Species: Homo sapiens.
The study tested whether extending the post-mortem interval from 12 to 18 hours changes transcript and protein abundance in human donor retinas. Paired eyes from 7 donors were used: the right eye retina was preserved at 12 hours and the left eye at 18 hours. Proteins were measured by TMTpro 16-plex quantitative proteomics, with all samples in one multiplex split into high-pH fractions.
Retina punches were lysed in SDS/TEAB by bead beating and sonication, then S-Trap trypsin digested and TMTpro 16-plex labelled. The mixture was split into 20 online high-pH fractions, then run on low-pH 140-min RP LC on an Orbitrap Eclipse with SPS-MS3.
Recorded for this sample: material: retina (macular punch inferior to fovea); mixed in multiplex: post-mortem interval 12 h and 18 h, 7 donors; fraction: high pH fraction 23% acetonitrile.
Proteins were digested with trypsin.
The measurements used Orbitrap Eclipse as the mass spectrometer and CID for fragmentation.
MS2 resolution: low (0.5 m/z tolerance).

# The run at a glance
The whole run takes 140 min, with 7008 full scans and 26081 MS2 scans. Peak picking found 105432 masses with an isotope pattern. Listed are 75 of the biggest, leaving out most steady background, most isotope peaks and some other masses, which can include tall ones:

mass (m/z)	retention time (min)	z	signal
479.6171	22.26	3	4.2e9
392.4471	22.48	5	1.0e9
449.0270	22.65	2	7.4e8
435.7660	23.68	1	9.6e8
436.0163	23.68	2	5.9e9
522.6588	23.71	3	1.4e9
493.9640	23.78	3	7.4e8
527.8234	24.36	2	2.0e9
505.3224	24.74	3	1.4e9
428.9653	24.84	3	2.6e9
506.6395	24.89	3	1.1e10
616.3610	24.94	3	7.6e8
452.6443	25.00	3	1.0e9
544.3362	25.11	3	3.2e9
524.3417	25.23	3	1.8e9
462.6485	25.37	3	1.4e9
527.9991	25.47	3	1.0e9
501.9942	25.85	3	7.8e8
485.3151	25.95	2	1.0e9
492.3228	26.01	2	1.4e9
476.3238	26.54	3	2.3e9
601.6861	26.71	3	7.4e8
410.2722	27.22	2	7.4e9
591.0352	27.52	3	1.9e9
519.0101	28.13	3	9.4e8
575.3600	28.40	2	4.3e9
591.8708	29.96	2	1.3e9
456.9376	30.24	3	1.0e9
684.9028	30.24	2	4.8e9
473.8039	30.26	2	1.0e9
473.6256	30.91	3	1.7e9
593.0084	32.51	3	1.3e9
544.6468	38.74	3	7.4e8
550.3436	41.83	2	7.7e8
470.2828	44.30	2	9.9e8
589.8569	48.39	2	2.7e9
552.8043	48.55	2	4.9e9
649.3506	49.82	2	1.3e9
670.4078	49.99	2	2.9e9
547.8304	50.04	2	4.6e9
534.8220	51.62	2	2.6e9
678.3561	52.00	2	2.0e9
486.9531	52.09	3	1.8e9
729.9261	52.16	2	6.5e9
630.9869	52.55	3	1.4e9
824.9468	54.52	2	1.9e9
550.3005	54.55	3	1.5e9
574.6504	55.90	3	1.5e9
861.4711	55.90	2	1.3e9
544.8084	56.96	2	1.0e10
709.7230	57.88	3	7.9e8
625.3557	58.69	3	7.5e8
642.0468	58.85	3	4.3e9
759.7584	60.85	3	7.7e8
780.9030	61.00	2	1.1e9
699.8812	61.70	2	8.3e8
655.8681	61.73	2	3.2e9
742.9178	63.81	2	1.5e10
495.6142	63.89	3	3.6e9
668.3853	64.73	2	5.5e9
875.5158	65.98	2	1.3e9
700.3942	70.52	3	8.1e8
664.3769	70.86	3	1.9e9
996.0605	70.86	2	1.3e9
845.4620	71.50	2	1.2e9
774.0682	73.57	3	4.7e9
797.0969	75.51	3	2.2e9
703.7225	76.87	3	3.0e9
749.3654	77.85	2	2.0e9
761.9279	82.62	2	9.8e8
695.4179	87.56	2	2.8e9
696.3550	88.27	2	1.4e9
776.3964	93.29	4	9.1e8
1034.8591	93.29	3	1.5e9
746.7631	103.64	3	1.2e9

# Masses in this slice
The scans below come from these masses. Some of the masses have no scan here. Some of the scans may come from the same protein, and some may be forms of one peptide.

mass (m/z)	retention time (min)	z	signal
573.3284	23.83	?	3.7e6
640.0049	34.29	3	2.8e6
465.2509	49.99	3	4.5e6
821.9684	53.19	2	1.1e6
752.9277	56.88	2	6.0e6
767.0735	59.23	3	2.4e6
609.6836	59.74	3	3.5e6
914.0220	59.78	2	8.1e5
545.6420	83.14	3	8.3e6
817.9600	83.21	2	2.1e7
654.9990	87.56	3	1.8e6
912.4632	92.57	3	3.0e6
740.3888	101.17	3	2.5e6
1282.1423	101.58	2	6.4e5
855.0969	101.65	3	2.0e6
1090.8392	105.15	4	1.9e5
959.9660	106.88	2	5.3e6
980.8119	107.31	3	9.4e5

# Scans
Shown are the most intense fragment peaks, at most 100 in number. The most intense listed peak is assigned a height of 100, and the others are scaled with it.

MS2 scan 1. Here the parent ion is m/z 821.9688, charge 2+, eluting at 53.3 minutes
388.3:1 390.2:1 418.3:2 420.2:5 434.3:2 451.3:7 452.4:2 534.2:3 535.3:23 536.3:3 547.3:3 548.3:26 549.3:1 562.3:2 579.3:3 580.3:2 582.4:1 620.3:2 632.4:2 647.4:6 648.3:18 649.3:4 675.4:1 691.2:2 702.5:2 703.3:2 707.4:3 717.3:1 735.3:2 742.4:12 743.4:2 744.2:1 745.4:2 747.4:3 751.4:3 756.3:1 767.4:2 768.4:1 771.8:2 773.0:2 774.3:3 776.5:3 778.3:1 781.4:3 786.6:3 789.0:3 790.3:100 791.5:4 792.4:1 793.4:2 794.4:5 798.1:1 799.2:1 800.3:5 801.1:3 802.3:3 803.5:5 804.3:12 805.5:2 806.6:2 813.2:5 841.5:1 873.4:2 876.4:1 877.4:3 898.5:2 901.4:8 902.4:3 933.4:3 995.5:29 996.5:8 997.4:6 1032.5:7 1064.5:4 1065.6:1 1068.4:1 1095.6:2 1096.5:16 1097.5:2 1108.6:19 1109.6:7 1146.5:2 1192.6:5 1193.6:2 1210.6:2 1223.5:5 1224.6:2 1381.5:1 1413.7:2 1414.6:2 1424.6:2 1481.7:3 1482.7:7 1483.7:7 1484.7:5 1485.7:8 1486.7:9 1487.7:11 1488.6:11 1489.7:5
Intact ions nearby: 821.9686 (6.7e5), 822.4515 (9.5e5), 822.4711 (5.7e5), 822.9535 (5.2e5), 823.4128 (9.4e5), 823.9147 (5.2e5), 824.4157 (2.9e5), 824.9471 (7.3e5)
Suggested sequence: [TMTpro]-DDLPGVYQK[TMTpro] [0.99]
Protein: Superkiller complex protein 3 (SKIC3, Q6PGP7)
Assignments: 420.2 -> b(1); 451.3 -> y(1); 452.4 -> y(1) M+1; 535.3 -> b(2); 536.3 -> b(2) M+1; 579.3 -> y(2); 580.3 -> y(2) M+1; 648.3 -> b(3); 649.3 -> b(3) M+1; 742.4 -> y(3); 743.4 -> y(3) M+1; 774.3 -> a(5); 873.4 -> a(6); 901.4 -> b(6); 902.4 -> b(6) M+1; 995.5 -> y(6); 996.5 -> y(6) M+1; 1064.5 -> b(7); 1065.6 -> b(7) M+1; 1108.6 -> y(7); 1109.6 -> y(7) M+1; 1192.6 -> b(8); 1193.6 -> b(8) M+1

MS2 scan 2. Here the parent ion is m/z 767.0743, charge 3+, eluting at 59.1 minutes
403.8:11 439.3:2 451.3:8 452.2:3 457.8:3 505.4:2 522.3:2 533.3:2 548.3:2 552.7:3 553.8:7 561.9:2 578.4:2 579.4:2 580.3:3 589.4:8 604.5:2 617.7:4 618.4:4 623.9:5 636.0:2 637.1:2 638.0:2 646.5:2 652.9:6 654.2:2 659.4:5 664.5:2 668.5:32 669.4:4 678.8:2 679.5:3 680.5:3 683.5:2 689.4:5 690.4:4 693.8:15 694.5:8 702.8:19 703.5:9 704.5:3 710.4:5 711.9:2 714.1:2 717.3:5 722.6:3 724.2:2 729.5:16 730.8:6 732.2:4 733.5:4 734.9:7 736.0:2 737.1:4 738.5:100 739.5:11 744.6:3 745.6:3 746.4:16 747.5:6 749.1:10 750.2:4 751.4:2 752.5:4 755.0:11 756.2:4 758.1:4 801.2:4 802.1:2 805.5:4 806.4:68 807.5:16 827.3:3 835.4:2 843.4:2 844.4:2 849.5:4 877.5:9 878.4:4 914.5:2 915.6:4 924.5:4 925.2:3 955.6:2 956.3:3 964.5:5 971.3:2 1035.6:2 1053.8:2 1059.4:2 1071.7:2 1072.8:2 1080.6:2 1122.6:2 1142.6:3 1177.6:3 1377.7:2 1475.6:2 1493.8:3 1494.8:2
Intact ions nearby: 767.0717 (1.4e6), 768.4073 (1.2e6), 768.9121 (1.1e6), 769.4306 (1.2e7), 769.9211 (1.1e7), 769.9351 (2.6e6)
Suggested sequence: [TMTpro]-DVGSSVWAAGTSAPEEK[TMTpro] [0.99]
Protein: Serine/threonine-protein phosphatase 6 regulatory subunit 2 (PPP6R2, O75170)
Assignments: 403.8 -> y(4)++; 451.3 -> y(1); 452.2 -> y(1) M+1; 561.9 -> y(8)++; 668.5 -> b(11)++; 702.8 -> b(12)-H2O++; 738.5 -> b(13)-H2O++; 806.4 -> y(4); 807.5 -> y(4) M+1; 849.5 -> b(6); 877.5 -> y(5); 878.4 -> y(5) M+1; 964.5 -> y(6); 1035.6 -> b(7); 1122.6 -> y(8); 1177.6 -> b(9); 1493.8 -> b(13); 1494.8 -> b(13) M+1

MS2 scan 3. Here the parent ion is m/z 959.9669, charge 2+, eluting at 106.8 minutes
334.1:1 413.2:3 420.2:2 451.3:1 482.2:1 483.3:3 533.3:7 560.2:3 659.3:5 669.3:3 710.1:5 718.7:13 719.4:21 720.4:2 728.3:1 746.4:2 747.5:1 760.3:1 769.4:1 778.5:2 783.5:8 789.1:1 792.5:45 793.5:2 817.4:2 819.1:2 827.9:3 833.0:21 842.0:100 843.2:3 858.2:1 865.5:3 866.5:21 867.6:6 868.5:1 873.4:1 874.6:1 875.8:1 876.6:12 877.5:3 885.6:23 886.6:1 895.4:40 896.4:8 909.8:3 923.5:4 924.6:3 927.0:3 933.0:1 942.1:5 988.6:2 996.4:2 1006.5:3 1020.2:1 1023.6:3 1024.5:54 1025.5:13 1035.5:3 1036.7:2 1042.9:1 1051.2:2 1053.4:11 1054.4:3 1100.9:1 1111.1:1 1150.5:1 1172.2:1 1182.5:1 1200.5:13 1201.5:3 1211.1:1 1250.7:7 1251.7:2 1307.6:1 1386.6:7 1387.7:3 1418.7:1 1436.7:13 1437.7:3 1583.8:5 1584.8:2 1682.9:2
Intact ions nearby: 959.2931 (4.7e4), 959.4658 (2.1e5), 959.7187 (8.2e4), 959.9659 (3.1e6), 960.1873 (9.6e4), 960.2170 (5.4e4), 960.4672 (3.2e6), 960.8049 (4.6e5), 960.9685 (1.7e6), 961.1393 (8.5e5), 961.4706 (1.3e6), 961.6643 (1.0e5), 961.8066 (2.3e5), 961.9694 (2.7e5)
Suggested sequence: no peptide assigned

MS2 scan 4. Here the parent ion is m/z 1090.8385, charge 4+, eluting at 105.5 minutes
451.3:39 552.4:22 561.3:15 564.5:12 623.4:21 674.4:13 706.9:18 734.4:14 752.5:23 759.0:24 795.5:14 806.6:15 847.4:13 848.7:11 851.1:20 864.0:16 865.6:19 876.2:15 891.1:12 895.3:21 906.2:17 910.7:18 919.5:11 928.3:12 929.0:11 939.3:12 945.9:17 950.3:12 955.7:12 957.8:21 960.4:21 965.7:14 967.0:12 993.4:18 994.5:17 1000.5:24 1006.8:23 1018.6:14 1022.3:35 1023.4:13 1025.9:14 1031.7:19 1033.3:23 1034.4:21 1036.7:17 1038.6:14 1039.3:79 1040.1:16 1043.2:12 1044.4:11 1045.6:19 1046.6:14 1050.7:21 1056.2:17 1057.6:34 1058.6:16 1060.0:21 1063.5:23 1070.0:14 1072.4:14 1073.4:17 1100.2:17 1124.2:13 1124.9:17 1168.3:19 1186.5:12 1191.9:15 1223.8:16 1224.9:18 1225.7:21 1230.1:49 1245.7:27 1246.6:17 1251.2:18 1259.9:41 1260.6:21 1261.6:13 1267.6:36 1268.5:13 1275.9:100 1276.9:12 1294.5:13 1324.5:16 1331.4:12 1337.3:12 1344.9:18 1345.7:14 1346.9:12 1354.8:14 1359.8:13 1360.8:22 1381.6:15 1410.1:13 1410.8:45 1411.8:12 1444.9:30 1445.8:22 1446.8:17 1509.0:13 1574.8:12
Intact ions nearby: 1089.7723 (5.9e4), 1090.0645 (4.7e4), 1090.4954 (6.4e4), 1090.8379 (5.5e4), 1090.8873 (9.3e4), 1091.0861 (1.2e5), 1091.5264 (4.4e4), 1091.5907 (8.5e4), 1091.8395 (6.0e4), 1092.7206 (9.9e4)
Suggested sequence: [TMTpro]-GENVVLLGEIDLEK[TMTpro]ESDTPLQQVSIEEILEEQR [0.90]
Protein: U6 snRNA-associated Sm-like protein LSm1 (LSM1, O15116)
Assignments: 561.3 -> y(4); 674.4 -> y(5); 1045.6 -> y(8); 1046.6 -> y(8) M+1; 1057.6 -> y(18)++; 1124.2 -> b(15)++; 1245.7 -> y(10); 1246.6 -> y(10) M+1; 1275.9 -> b(18)++; 1324.5 -> b(19)++; 1344.9 -> y(11); 1345.7 -> y(11) M+1; 1444.9 -> b(21)++; 1509.0 -> b(22)++

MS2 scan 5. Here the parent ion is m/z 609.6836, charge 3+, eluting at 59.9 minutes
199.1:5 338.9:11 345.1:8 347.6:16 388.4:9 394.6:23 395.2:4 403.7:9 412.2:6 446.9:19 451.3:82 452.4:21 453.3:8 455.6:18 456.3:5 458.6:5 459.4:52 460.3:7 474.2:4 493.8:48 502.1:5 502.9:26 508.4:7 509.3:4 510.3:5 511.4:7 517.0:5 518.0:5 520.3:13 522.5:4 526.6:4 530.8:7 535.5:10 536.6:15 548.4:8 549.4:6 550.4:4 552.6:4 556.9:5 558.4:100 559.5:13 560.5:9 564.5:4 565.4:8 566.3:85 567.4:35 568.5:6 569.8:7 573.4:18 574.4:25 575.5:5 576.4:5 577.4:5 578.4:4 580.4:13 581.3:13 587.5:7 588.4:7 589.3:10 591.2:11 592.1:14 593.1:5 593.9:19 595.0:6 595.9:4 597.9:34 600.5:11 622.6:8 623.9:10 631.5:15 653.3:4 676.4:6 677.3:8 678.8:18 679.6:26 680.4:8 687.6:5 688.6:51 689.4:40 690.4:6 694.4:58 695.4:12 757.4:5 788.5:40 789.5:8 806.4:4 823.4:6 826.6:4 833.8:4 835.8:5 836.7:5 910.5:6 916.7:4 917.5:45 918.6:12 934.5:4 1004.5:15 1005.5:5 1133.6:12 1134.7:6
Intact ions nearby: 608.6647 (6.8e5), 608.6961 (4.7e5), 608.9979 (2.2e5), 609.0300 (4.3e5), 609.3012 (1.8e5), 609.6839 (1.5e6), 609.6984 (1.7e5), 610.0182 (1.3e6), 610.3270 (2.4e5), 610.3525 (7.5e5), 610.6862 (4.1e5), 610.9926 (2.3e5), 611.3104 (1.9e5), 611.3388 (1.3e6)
Suggested sequence: [TMTpro]-ALSIVESEQDK[TMTpro] [0.99]
Protein: Superkiller complex protein 3 (SKIC3, Q6PGP7)
Assignments: 394.6 -> b(5)++; 446.9 -> y(5)-H2O++; 451.3 -> y(1); 452.4 -> y(1) M+1; 455.6 -> y(5)++; 459.4 -> b(6)++; 493.8 -> b(7)-H2O++; 502.9 -> b(7)++; 520.3 -> y(6)++; 558.4 -> b(3)-H2O or b(8)-H2O++; 566.3 -> y(2); 569.8 -> y(7)++; 576.4 -> b(3); 631.5 -> b(9)++; 676.4 -> y(3)-H2O; 677.3 -> y(3)-NH3; 688.6 -> b(10)++; 694.4 -> y(3); 695.4 -> y(3) M+1; 788.5 -> b(5); 789.5 -> b(5) M+1; 823.4 -> y(4); 910.5 -> y(5); 917.5 -> b(6); 918.6 -> b(6) M+1; 1004.5 -> b(7); 1005.5 -> b(7) M+1; 1133.6 -> b(8); 1134.7 -> b(8) M+1

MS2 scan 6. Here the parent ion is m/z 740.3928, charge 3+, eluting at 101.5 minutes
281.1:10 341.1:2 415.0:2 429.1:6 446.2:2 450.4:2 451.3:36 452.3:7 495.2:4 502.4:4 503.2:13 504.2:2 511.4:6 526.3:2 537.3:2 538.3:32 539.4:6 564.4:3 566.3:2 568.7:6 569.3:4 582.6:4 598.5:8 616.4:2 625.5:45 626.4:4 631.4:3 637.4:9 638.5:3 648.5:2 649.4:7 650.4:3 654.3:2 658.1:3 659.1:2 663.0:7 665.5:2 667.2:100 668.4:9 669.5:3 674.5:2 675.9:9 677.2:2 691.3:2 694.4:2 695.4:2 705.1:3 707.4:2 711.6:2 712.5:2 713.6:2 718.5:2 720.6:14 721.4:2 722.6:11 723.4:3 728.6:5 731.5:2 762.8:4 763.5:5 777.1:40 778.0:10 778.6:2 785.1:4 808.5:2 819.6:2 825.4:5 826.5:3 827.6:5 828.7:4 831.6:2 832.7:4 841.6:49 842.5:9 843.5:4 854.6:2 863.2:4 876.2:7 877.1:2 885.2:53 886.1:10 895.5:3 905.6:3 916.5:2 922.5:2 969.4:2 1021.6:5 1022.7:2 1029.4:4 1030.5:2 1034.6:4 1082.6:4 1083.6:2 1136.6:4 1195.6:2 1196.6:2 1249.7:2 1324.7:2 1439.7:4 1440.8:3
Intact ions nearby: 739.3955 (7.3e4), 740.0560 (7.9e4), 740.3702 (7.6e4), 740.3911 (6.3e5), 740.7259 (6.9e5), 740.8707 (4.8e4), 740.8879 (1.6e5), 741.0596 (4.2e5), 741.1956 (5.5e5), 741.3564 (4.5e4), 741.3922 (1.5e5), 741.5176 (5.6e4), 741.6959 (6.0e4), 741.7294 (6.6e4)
Suggested sequence: HLMLPDFDLLEDIESK[TMTpro] [0.99]
Protein: X-ray repair cross-complementing protein 5 (XRCC5, P13010)
Assignments: 451.3 -> y(1); 452.3 -> y(1) M+1; 495.2 -> b(4); 538.3 -> y(2); 539.4 -> y(2) M+1; 598.5 -> b(10)++; 625.5 -> y(8)++; 649.4 -> y(3)-H2O; 663.0 -> b(11)++; 667.2 -> y(3); 707.4 -> b(6); 720.6 -> b(12)++; 777.1 -> b(13)++; 841.6 -> b(14)++; 863.2 -> y(12)++; 885.2 -> b(15)++; 895.5 -> y(5); 969.4 -> b(8); 1082.6 -> b(9); 1083.6 -> b(9) M+1; 1195.6 -> b(10); 1324.7 -> b(11); 1439.7 -> b(12); 1440.8 -> b(12) M+1

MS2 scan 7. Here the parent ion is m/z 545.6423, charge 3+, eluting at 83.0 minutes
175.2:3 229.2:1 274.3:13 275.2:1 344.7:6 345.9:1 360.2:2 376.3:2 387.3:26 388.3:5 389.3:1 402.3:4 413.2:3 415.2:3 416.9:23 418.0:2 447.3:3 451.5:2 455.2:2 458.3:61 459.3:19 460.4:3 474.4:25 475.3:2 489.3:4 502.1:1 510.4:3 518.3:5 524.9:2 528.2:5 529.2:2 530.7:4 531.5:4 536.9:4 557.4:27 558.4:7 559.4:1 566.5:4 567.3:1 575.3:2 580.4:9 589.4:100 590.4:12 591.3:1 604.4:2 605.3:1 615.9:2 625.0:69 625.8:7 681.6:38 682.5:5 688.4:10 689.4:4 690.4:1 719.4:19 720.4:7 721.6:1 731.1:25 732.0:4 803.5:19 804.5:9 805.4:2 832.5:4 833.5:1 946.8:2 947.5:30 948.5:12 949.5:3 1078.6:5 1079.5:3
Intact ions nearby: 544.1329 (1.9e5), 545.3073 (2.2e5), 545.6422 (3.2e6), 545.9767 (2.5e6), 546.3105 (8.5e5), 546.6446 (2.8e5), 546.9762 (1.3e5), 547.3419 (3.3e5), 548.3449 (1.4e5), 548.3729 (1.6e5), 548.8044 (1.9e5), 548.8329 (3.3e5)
Suggested sequence: [TMTpro]-ALDDLDMVAIVR [0.99]
Protein: X-ray repair cross-complementing protein 5 (XRCC5, P13010)
Assignments: 175.2 -> y(1); 274.3 -> y(2); 344.7 -> y(6)++; 376.3 -> b(1); 387.3 -> y(3); 388.3 -> y(3) M+1; 402.3 -> y(7)++; 416.9 -> b(5)++; 458.3 -> y(4); 459.3 -> y(4) M+1; 474.4 -> b(6)++; 489.3 -> b(2); 557.4 -> y(5); 558.4 -> y(5) M+1; 580.4 -> b(8)-H2O++; 589.4 -> b(8)++; 604.4 -> b(3); 605.3 -> b(3) M+1; 615.9 -> b(9)-H2O++; 625.0 -> b(9)++; 681.6 -> b(10)++; 688.4 -> y(6); 689.4 -> y(6) M+1; 719.4 -> b(4); 720.4 -> b(4) M+1; 731.1 -> b(11)++; 803.5 -> y(7); 804.5 -> y(7) M+1; 832.5 -> b(5); 833.5 -> b(5) M+1; 947.5 -> b(6); 948.5 -> b(6) M+1; 1078.6 -> b(7); 1079.5 -> b(7) M+1

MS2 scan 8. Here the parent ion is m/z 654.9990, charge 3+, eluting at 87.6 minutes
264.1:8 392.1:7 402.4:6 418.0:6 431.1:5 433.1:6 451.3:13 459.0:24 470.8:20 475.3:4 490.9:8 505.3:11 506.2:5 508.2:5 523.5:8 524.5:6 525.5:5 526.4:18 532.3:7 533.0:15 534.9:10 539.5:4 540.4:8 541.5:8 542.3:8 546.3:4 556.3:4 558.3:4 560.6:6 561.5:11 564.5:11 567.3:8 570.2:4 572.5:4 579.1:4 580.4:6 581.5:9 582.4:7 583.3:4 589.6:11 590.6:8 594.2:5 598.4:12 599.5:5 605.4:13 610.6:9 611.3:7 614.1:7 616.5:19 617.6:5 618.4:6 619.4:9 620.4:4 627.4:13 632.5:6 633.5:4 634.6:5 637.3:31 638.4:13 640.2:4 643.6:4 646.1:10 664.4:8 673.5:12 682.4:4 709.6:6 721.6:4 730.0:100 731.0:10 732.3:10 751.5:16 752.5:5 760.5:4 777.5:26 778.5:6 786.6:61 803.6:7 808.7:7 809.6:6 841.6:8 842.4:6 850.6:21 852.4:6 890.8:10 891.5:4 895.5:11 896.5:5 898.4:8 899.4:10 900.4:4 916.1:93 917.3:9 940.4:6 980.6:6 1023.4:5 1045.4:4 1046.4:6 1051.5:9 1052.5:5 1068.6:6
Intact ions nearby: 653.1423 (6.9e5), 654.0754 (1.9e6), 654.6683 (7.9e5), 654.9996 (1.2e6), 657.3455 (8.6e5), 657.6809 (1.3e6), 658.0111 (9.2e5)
Suggested sequence: [TMTpro]-ETELYQYNILQMN [0.90]
Protein: Superkiller complex protein 3 (SKIC3, Q6PGP7)
Assignments: 264.1 -> y(2); 392.1 -> y(3); 505.3 -> y(4); 506.2 -> y(4) M+1; 534.9 -> b(6)++; 616.5 -> b(7)++; 618.4 -> y(5); 673.5 -> b(8)++; 730.0 -> b(9)++; 732.3 -> y(6); 777.5 -> b(4); 778.5 -> b(4) M+1; 786.6 -> b(10)++; 850.6 -> b(11)++; 895.5 -> y(7); 896.5 -> y(7) M+1; 916.1 -> b(12)++; 940.4 -> b(5); 1068.6 -> b(6)

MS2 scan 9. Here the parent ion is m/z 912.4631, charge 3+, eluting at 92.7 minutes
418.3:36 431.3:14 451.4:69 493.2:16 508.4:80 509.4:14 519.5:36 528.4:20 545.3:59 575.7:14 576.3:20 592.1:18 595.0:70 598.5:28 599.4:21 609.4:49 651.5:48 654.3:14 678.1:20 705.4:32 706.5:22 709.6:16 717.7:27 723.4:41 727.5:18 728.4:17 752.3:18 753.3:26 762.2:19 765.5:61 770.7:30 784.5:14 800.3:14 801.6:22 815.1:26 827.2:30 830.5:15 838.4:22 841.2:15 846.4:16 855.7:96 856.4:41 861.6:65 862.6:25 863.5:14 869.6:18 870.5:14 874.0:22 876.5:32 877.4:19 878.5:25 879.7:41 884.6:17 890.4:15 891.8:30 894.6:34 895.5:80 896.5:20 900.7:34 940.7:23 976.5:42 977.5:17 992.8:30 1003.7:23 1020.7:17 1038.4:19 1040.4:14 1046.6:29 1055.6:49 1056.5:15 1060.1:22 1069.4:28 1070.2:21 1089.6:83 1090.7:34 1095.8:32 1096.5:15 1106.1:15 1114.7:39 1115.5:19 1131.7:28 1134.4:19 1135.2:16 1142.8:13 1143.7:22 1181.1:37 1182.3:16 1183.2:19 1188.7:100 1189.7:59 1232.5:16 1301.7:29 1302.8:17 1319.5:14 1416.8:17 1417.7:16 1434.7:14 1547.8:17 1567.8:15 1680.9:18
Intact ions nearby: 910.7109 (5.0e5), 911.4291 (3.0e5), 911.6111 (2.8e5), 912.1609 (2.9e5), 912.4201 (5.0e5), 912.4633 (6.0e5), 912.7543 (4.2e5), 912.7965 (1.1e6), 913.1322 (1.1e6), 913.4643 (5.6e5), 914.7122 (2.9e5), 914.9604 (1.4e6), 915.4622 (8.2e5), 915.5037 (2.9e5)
Suggested sequence: [TMTpro]-ISAEGVDIVLDC[Trioxidation]LC[Carbamidomethyl]GDNTGK[TMTpro] [0.90]
Protein: Synaptic vesicle membrane protein VAT-1 homolog-like (VAT1L, Q9HCJ6)
Assignments: 418.3 -> b(1); 451.4 -> y(1); 508.4 -> y(2); 509.4 -> y(2) M+1; 528.4 -> y(7)++; 576.3 -> b(3); 609.4 -> y(3); 651.5 -> b(10)++; 705.4 -> b(4); 723.4 -> y(4); 784.5 -> b(12)++; 838.4 -> y(5); 841.2 -> b(13)++; 861.6 -> b(6); 862.6 -> b(6) M+1; 878.5 -> y(6)-NH3; 895.5 -> y(6); 896.5 -> y(6) M+1; 940.7 -> b(15)-H2O++; 976.5 -> b(7); 977.5 -> b(7) M+1; 1055.6 -> y(7); 1056.5 -> y(7) M+1; 1089.6 -> b(8); 1090.7 -> b(8) M+1; 1114.7 -> b(18)++; 1188.7 -> b(9); 1189.7 -> b(9) M+1; 1301.7 -> b(10); 1302.8 -> b(10) M+1; 1319.5 -> y(9); 1416.8 -> b(11); 1417.7 -> b(11) M+1; 1434.7 -> y(10); 1547.8 -> y(11); 1567.8 -> b(12); 1680.9 -> b(13)

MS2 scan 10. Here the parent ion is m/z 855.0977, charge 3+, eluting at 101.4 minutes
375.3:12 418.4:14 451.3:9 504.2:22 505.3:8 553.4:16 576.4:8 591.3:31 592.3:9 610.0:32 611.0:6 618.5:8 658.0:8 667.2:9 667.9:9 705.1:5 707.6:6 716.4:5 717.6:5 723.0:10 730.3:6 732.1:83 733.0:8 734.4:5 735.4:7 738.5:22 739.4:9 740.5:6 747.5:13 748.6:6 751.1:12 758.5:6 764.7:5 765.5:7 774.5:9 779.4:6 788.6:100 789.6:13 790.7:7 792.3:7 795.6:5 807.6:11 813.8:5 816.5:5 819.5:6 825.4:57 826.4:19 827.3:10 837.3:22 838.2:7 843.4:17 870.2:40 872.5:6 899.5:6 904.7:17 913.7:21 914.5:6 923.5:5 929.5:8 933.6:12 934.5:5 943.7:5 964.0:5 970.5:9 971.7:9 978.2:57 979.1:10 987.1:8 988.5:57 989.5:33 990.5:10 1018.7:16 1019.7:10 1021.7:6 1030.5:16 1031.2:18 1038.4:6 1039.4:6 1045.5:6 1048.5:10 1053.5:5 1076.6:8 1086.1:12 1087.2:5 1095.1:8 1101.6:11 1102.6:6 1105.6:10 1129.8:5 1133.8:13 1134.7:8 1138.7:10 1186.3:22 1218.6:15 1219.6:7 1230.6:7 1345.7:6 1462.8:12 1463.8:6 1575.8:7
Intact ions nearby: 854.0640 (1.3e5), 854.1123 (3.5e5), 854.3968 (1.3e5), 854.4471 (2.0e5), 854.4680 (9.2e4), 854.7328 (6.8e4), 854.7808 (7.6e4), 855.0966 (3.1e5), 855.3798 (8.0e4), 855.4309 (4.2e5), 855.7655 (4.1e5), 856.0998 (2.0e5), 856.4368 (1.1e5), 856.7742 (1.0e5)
Suggested sequence: [TMTpro]-ISLEGEDGLDEIYSFSESLR [0.99]
Protein: X-ray repair cross-complementing protein 5 (XRCC5, P13010)
Assignments: 375.3 -> y(3); 418.4 -> b(1); 504.2 -> y(4); 591.3 -> y(5); 592.3 -> y(5) M+1; 610.0 -> b(9)++; 618.5 -> b(3); 667.2 -> b(10)++; 723.0 -> b(11)-H2O++; 732.1 -> b(11)++; 738.5 -> y(6); 739.4 -> y(6) M+1; 747.5 -> b(4); 748.6 -> b(4) M+1; 758.5 -> y(13)++; 788.6 -> b(12)++; 825.4 -> y(7); 826.4 -> y(7) M+1; 870.2 -> b(13)++; 904.7 -> b(14)-H2O++; 913.7 -> b(14)++; 933.6 -> b(6); 934.5 -> b(6) M+1; 970.5 -> y(8)-H2O; 978.2 -> b(15)-H2O++; 987.1 -> b(15)++; 988.5 -> y(8); 989.5 -> y(8) M+1; 1048.5 -> b(7); 1086.1 -> b(17)-H2O++; 1095.1 -> b(17)++; 1101.6 -> y(9); 1102.6 -> y(9) M+1; 1105.6 -> b(8); 1138.7 -> b(18)++; 1186.3 -> b(19)-H2O++; 1218.6 -> b(9); 1219.6 -> b(9) M+1; 1230.6 -> y(10); 1345.7 -> y(11); 1462.8 -> b(11); 1463.8 -> b(11) M+1; 1575.8 -> b(12)

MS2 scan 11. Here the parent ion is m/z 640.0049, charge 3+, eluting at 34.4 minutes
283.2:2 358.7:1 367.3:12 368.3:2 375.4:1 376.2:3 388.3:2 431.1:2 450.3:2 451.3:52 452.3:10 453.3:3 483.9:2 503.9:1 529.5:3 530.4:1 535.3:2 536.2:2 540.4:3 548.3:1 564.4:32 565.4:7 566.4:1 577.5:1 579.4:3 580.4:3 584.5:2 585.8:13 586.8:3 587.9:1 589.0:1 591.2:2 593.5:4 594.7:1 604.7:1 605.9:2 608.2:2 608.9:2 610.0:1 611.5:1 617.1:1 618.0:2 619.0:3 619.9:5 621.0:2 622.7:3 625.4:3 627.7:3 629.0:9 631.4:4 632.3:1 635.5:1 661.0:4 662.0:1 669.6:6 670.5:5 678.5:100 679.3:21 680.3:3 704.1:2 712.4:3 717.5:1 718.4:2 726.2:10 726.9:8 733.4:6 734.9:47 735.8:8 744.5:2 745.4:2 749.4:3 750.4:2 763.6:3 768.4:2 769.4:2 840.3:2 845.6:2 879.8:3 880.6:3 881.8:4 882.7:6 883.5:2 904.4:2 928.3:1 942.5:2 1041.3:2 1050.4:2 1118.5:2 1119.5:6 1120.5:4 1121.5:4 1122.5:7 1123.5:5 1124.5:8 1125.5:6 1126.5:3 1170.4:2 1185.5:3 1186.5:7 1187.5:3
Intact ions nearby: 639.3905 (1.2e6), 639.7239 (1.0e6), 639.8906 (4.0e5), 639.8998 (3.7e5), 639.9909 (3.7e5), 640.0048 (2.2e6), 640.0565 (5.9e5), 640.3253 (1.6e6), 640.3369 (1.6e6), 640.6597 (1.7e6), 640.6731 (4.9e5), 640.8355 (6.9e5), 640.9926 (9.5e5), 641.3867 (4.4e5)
Suggested sequence: [TMTpro]-YQTAC[Carbamidomethyl]EQPGQK[TMTpro] [0.90]
Protein: Extracellular sulfatase Sulf-1 (SULF1, Q8IWU6)
Assignments: 367.3 -> y(4)++; 451.3 -> y(1); 452.3 -> y(1) M+1; 593.5 -> b(7)++; 726.2 -> y(10)++; 733.4 -> y(4); 768.4 -> b(4); 1185.5 -> b(7)

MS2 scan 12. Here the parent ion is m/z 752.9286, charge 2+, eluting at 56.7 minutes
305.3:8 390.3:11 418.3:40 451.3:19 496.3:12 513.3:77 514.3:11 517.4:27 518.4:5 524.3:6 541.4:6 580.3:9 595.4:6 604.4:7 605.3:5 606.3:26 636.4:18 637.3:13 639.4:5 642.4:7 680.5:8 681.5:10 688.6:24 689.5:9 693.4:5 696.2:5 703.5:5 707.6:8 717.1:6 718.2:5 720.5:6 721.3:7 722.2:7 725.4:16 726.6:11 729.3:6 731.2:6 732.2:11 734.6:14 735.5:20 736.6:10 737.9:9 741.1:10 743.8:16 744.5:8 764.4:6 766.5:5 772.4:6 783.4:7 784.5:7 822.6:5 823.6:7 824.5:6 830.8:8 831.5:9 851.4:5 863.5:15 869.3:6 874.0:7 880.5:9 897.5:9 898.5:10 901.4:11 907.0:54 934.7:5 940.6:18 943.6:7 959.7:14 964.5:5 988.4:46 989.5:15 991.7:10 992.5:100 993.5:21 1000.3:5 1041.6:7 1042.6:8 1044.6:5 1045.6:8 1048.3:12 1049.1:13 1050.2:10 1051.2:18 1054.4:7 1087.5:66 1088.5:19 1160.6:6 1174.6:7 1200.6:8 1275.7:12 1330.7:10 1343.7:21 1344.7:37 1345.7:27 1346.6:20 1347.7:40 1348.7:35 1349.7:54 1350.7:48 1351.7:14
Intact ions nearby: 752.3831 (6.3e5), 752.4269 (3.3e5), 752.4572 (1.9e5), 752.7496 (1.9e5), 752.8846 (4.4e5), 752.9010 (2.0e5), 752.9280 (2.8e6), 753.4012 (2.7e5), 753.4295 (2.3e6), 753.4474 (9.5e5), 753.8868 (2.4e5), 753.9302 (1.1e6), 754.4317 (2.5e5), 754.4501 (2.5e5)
Suggested sequence: [TMTpro]-LVSC[Carbamidomethyl]VEPAGLR [0.99]
Protein: Serine/threonine-protein phosphatase 6 regulatory subunit 2 (PPP6R2, O75170)
Assignments: 390.3 -> a(1); 418.3 -> b(1); 451.3 -> y(8)++; 496.3 -> y(5)-NH3; 513.3 -> y(5); 514.3 -> y(5) M+1; 517.4 -> b(2); 518.4 -> b(2) M+1; 604.4 -> b(3); 642.4 -> y(6); 743.8 -> precursor-H2O++; 764.4 -> b(4); 863.5 -> b(5); 901.4 -> y(8); 964.5 -> a(6); 988.4 -> y(9); 989.5 -> y(9) M+1; 992.5 -> b(6); 993.5 -> b(6) M+1; 1087.5 -> y(10); 1088.5 -> y(10) M+1; 1160.6 -> b(8); 1330.7 -> b(10)

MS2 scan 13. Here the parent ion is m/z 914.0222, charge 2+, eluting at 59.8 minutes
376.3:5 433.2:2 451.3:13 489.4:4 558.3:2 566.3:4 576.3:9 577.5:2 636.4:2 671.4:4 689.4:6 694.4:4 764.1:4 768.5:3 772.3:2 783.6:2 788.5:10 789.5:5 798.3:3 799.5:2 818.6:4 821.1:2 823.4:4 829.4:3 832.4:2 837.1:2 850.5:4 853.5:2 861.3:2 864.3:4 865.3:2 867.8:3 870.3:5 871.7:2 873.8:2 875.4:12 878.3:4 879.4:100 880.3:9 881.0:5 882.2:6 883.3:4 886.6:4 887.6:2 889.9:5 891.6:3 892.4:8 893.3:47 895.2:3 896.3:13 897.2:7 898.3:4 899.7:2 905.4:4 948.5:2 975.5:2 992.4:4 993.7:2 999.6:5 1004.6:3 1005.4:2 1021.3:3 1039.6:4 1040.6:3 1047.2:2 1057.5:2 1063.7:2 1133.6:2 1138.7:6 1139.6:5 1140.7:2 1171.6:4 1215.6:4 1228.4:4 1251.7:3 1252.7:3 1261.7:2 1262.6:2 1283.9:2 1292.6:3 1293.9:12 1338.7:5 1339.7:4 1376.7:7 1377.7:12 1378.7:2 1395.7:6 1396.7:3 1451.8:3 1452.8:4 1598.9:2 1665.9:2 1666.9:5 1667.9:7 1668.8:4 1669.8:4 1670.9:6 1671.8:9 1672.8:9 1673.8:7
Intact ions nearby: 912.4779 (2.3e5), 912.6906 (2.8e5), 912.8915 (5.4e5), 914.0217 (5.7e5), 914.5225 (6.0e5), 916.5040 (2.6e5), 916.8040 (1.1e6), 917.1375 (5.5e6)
Same neutral mass as scan 5, in a different charge state and at about the same time. The peaks in common include scan 5's b(3), b(5), b(7), b(8), y(1), y(2), y(3) and y(4).
Suggested sequence: [TMTpro]-ALSIVESEQDK[TMTpro] [0.99]
Protein: Superkiller complex protein 3 (SKIC3, Q6PGP7)
Assignments: 376.3 -> b(1); 451.3 -> y(1); 489.4 -> b(2); 558.3 -> b(3)-H2O; 566.3 -> y(2); 576.3 -> b(3); 577.5 -> b(3) M+1; 671.4 -> b(4)-H2O; 689.4 -> b(4); 694.4 -> y(3); 788.5 -> b(5); 789.5 -> b(5) M+1; 823.4 -> y(4); 892.4 -> y(5)-H2O; 1004.6 -> b(7); 1039.6 -> y(6); 1040.6 -> y(6) M+1; 1133.6 -> b(8); 1138.7 -> y(7); 1139.6 -> y(7) M+1; 1251.7 -> y(8); 1252.7 -> y(8) M+1; 1261.7 -> b(9); 1262.6 -> b(9) M+1; 1338.7 -> y(9); 1339.7 -> y(9) M+1; 1376.7 -> b(10); 1451.8 -> y(10)

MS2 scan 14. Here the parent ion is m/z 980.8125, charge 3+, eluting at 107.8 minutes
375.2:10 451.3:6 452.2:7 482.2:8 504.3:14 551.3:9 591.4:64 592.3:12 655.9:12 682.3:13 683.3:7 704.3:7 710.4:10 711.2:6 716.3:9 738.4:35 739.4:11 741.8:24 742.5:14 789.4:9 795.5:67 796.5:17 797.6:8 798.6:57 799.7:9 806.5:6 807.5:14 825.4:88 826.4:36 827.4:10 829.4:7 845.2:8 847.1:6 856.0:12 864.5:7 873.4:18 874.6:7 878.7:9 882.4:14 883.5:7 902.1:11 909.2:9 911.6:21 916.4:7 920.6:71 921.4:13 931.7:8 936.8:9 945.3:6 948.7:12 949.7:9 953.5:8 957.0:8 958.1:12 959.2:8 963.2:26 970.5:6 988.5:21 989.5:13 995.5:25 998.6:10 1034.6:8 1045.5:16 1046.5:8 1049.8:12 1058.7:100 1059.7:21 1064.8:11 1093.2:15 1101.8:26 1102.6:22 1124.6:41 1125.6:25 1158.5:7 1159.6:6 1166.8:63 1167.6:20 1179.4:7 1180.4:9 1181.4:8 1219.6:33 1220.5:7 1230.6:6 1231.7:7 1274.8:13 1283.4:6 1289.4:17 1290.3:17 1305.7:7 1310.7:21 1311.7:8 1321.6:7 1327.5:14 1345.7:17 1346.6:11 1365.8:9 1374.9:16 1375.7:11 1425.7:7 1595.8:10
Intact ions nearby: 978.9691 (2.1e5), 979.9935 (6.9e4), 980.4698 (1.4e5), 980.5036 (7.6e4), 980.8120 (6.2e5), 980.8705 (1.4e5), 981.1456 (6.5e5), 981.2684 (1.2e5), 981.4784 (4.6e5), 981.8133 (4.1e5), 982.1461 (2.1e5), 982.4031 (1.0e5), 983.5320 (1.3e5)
Relative to scan 10, the neutral mass is about 377.14 Da heavier. The peaks in common include scan 10's y(3), y(4), y(5), y(6), y(7), y(8), y(10) and y(11). Moved by the same mass: that scan's b(1) to 795.5 (b(4) here), b(3) to 995.5 (b(6) here), b(4) to 1124.6 (b(7) here), b(6) to 1310.7 (b(9) here), b(7) to 1425.7 (b(10) here).
Suggested sequence: [TMTpro]-M[Oxidation]VMISLEGEDGLDEIYSFSESLR [0.75] / [TMTpro]-MVM[Oxidation]ISLEGEDGLDEIYSFSESLR [0.20]
Protein: X-ray repair cross-complementing protein 5 (XRCC5, P13010)
Assignments, taking the likeliest candidate: 375.2 -> y(3); 452.2 -> b(1); 504.3 -> y(4); 551.3 -> b(2) or y(9)++; 591.4 -> y(5); 592.3 -> y(5) M+1; 682.3 -> b(3); 683.3 -> b(3) M+1; 738.4 -> y(6); 739.4 -> y(6) M+1; 741.8 -> b(11)++; 789.4 -> b(12)-H2O++; 795.5 -> b(4); 796.5 -> b(4) M+1; 798.6 -> b(12)++; 825.4 -> y(7); 826.4 -> y(7) M+1; 847.1 -> b(13)-H2O++; 856.0 -> b(13)++; 864.5 -> b(5)-H2O; 882.4 -> b(5); 883.5 -> b(5) M+1; 909.2 -> y(16)++; 911.6 -> b(14)-H2O++; 920.6 -> b(14)++; 970.5 -> y(8)-H2O; 988.5 -> y(8); 989.5 -> y(8) M+1; 995.5 -> b(6); 1058.7 -> b(16)++; 1093.2 -> b(17)-H2O++; 1124.6 -> b(7); 1125.6 -> b(7) M+1; 1166.8 -> b(18)-H2O++; 1219.6 -> b(19)++; 1230.6 -> y(10); 1274.8 -> b(20)-H2O++; 1310.7 -> b(9); 1311.7 -> b(9) M+1; 1345.7 -> y(11); 1346.6 -> y(11) M+1; 1425.7 -> b(10); 1595.8 -> b(12)

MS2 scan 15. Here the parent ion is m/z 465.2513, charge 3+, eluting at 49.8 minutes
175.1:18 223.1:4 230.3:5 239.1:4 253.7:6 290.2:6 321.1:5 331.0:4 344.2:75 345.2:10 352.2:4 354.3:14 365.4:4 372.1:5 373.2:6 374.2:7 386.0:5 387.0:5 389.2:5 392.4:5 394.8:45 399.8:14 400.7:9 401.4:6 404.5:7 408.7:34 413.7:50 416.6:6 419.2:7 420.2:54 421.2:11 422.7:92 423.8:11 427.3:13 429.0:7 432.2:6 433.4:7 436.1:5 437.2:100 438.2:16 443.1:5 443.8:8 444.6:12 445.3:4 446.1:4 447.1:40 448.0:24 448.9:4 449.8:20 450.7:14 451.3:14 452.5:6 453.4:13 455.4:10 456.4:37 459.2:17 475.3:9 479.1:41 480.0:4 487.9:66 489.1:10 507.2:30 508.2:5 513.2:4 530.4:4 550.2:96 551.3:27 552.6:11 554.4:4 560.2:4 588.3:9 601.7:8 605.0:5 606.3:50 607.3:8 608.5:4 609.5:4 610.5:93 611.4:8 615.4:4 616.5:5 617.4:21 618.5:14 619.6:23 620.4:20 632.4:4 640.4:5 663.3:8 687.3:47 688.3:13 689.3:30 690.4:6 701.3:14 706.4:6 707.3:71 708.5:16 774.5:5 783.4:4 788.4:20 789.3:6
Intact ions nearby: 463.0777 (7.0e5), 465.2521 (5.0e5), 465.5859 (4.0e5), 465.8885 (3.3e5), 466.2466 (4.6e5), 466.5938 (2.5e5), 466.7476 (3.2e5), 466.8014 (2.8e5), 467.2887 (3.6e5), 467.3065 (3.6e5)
Suggested sequence: [TMTpro]-DSVTHLFDR [0.99]
Protein: Synaptic vesicle membrane protein VAT-1 homolog-like (VAT1L, Q9HCJ6)
Assignments: 175.1 -> y(1); 290.2 -> y(2); 344.2 -> y(5)++; 354.3 -> b(4)++; 394.8 -> y(6)++; 419.2 -> y(3)-H2O; 420.2 -> b(1); 421.2 -> b(1) M+1; 422.7 -> b(5)++; 437.2 -> y(3); 438.2 -> y(3) M+1; 459.2 -> precursor-H2O+++; 479.1 -> b(6)++ or a(2); 487.9 -> y(8)++; 507.2 -> b(2); 508.2 -> b(2) M+1; 550.2 -> y(4); 551.3 -> y(4) M+1; 588.3 -> b(3)-H2O; 606.3 -> b(3); 607.3 -> b(3) M+1; 610.5 -> b(8)++; 687.3 -> y(5); 688.3 -> y(5) M+1; 707.3 -> b(4); 708.5 -> b(4) M+1; 788.4 -> y(6); 789.3 -> y(6) M+1

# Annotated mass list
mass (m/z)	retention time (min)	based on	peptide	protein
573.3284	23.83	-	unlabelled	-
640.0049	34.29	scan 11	[TMTpro]-YQTAC[Carbamidomethyl]EQPGQK[TMTpro]	SULF1
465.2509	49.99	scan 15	[TMTpro]-DSVTHLFDR	VAT1L
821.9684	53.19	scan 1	[TMTpro]-DDLPGVYQK[TMTpro]	SKIC3
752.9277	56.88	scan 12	[TMTpro]-LVSC[Carbamidomethyl]VEPAGLR	PPP6R2
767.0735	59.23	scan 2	[TMTpro]-DVGSSVWAAGTSAPEEK[TMTpro]	PPP6R2
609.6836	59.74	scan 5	[TMTpro]-ALSIVESEQDK[TMTpro]	SKIC3
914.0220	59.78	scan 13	[TMTpro]-ALSIVESEQDK[TMTpro]	SKIC3
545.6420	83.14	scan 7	[TMTpro]-ALDDLDMVAIVR	XRCC5
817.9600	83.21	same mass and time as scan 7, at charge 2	[TMTpro]-ALDDLDMVAIVR	XRCC5
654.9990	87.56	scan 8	[TMTpro]-ETELYQYNILQMN	SKIC3
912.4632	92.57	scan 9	[TMTpro]-ISAEGVDIVLDC[Trioxidation]LC[Carbamidomethyl]GDNTGK[TMTpro]	VAT1L
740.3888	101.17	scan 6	HLMLPDFDLLEDIESK[TMTpro]	XRCC5
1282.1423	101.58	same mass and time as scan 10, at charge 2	[TMTpro]-ISLEGEDGLDEIYSFSESLR	XRCC5
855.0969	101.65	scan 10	[TMTpro]-ISLEGEDGLDEIYSFSESLR	XRCC5
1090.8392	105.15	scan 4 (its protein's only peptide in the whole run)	[TMTpro]-GENVVLLGEIDLEK[TMTpro]ESDTPLQQVSIEEILEEQR	LSM1 (rests on one peptide)
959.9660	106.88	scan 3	unlabelled	-
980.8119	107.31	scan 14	[TMTpro]-M[Oxidation]VMISLEGEDGLDEIYSFSESLR (site uncertain)	XRCC5

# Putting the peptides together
- Scans 1, 5, 8 and 13: 3 peptides of Superkiller complex protein 3 (SKIC3, Q6PGP7). These scans cover residues 94-102, 948-960 and 1077-1087 of its 1564 residues.
- Scans 2 and 12: 2 peptides of Serine/threonine-protein phosphatase 6 regulatory subunit 2 (PPP6R2, O75170). These scans cover residues 169-179 and 733-749 of its 966 residues.
- Scans 6, 7, 10 and 14: 4 peptides of X-ray repair cross-complementing protein 5 (XRCC5, P13010). These scans cover residues 82-97, 210-232 and 383-394 of its 732 residues.
- Scans 9 and 15: 2 peptides of Synaptic vesicle membrane protein VAT-1 homolog-like (VAT1L, Q9HCJ6). These scans cover residues 223-231 and 242-261 of its 419 residues.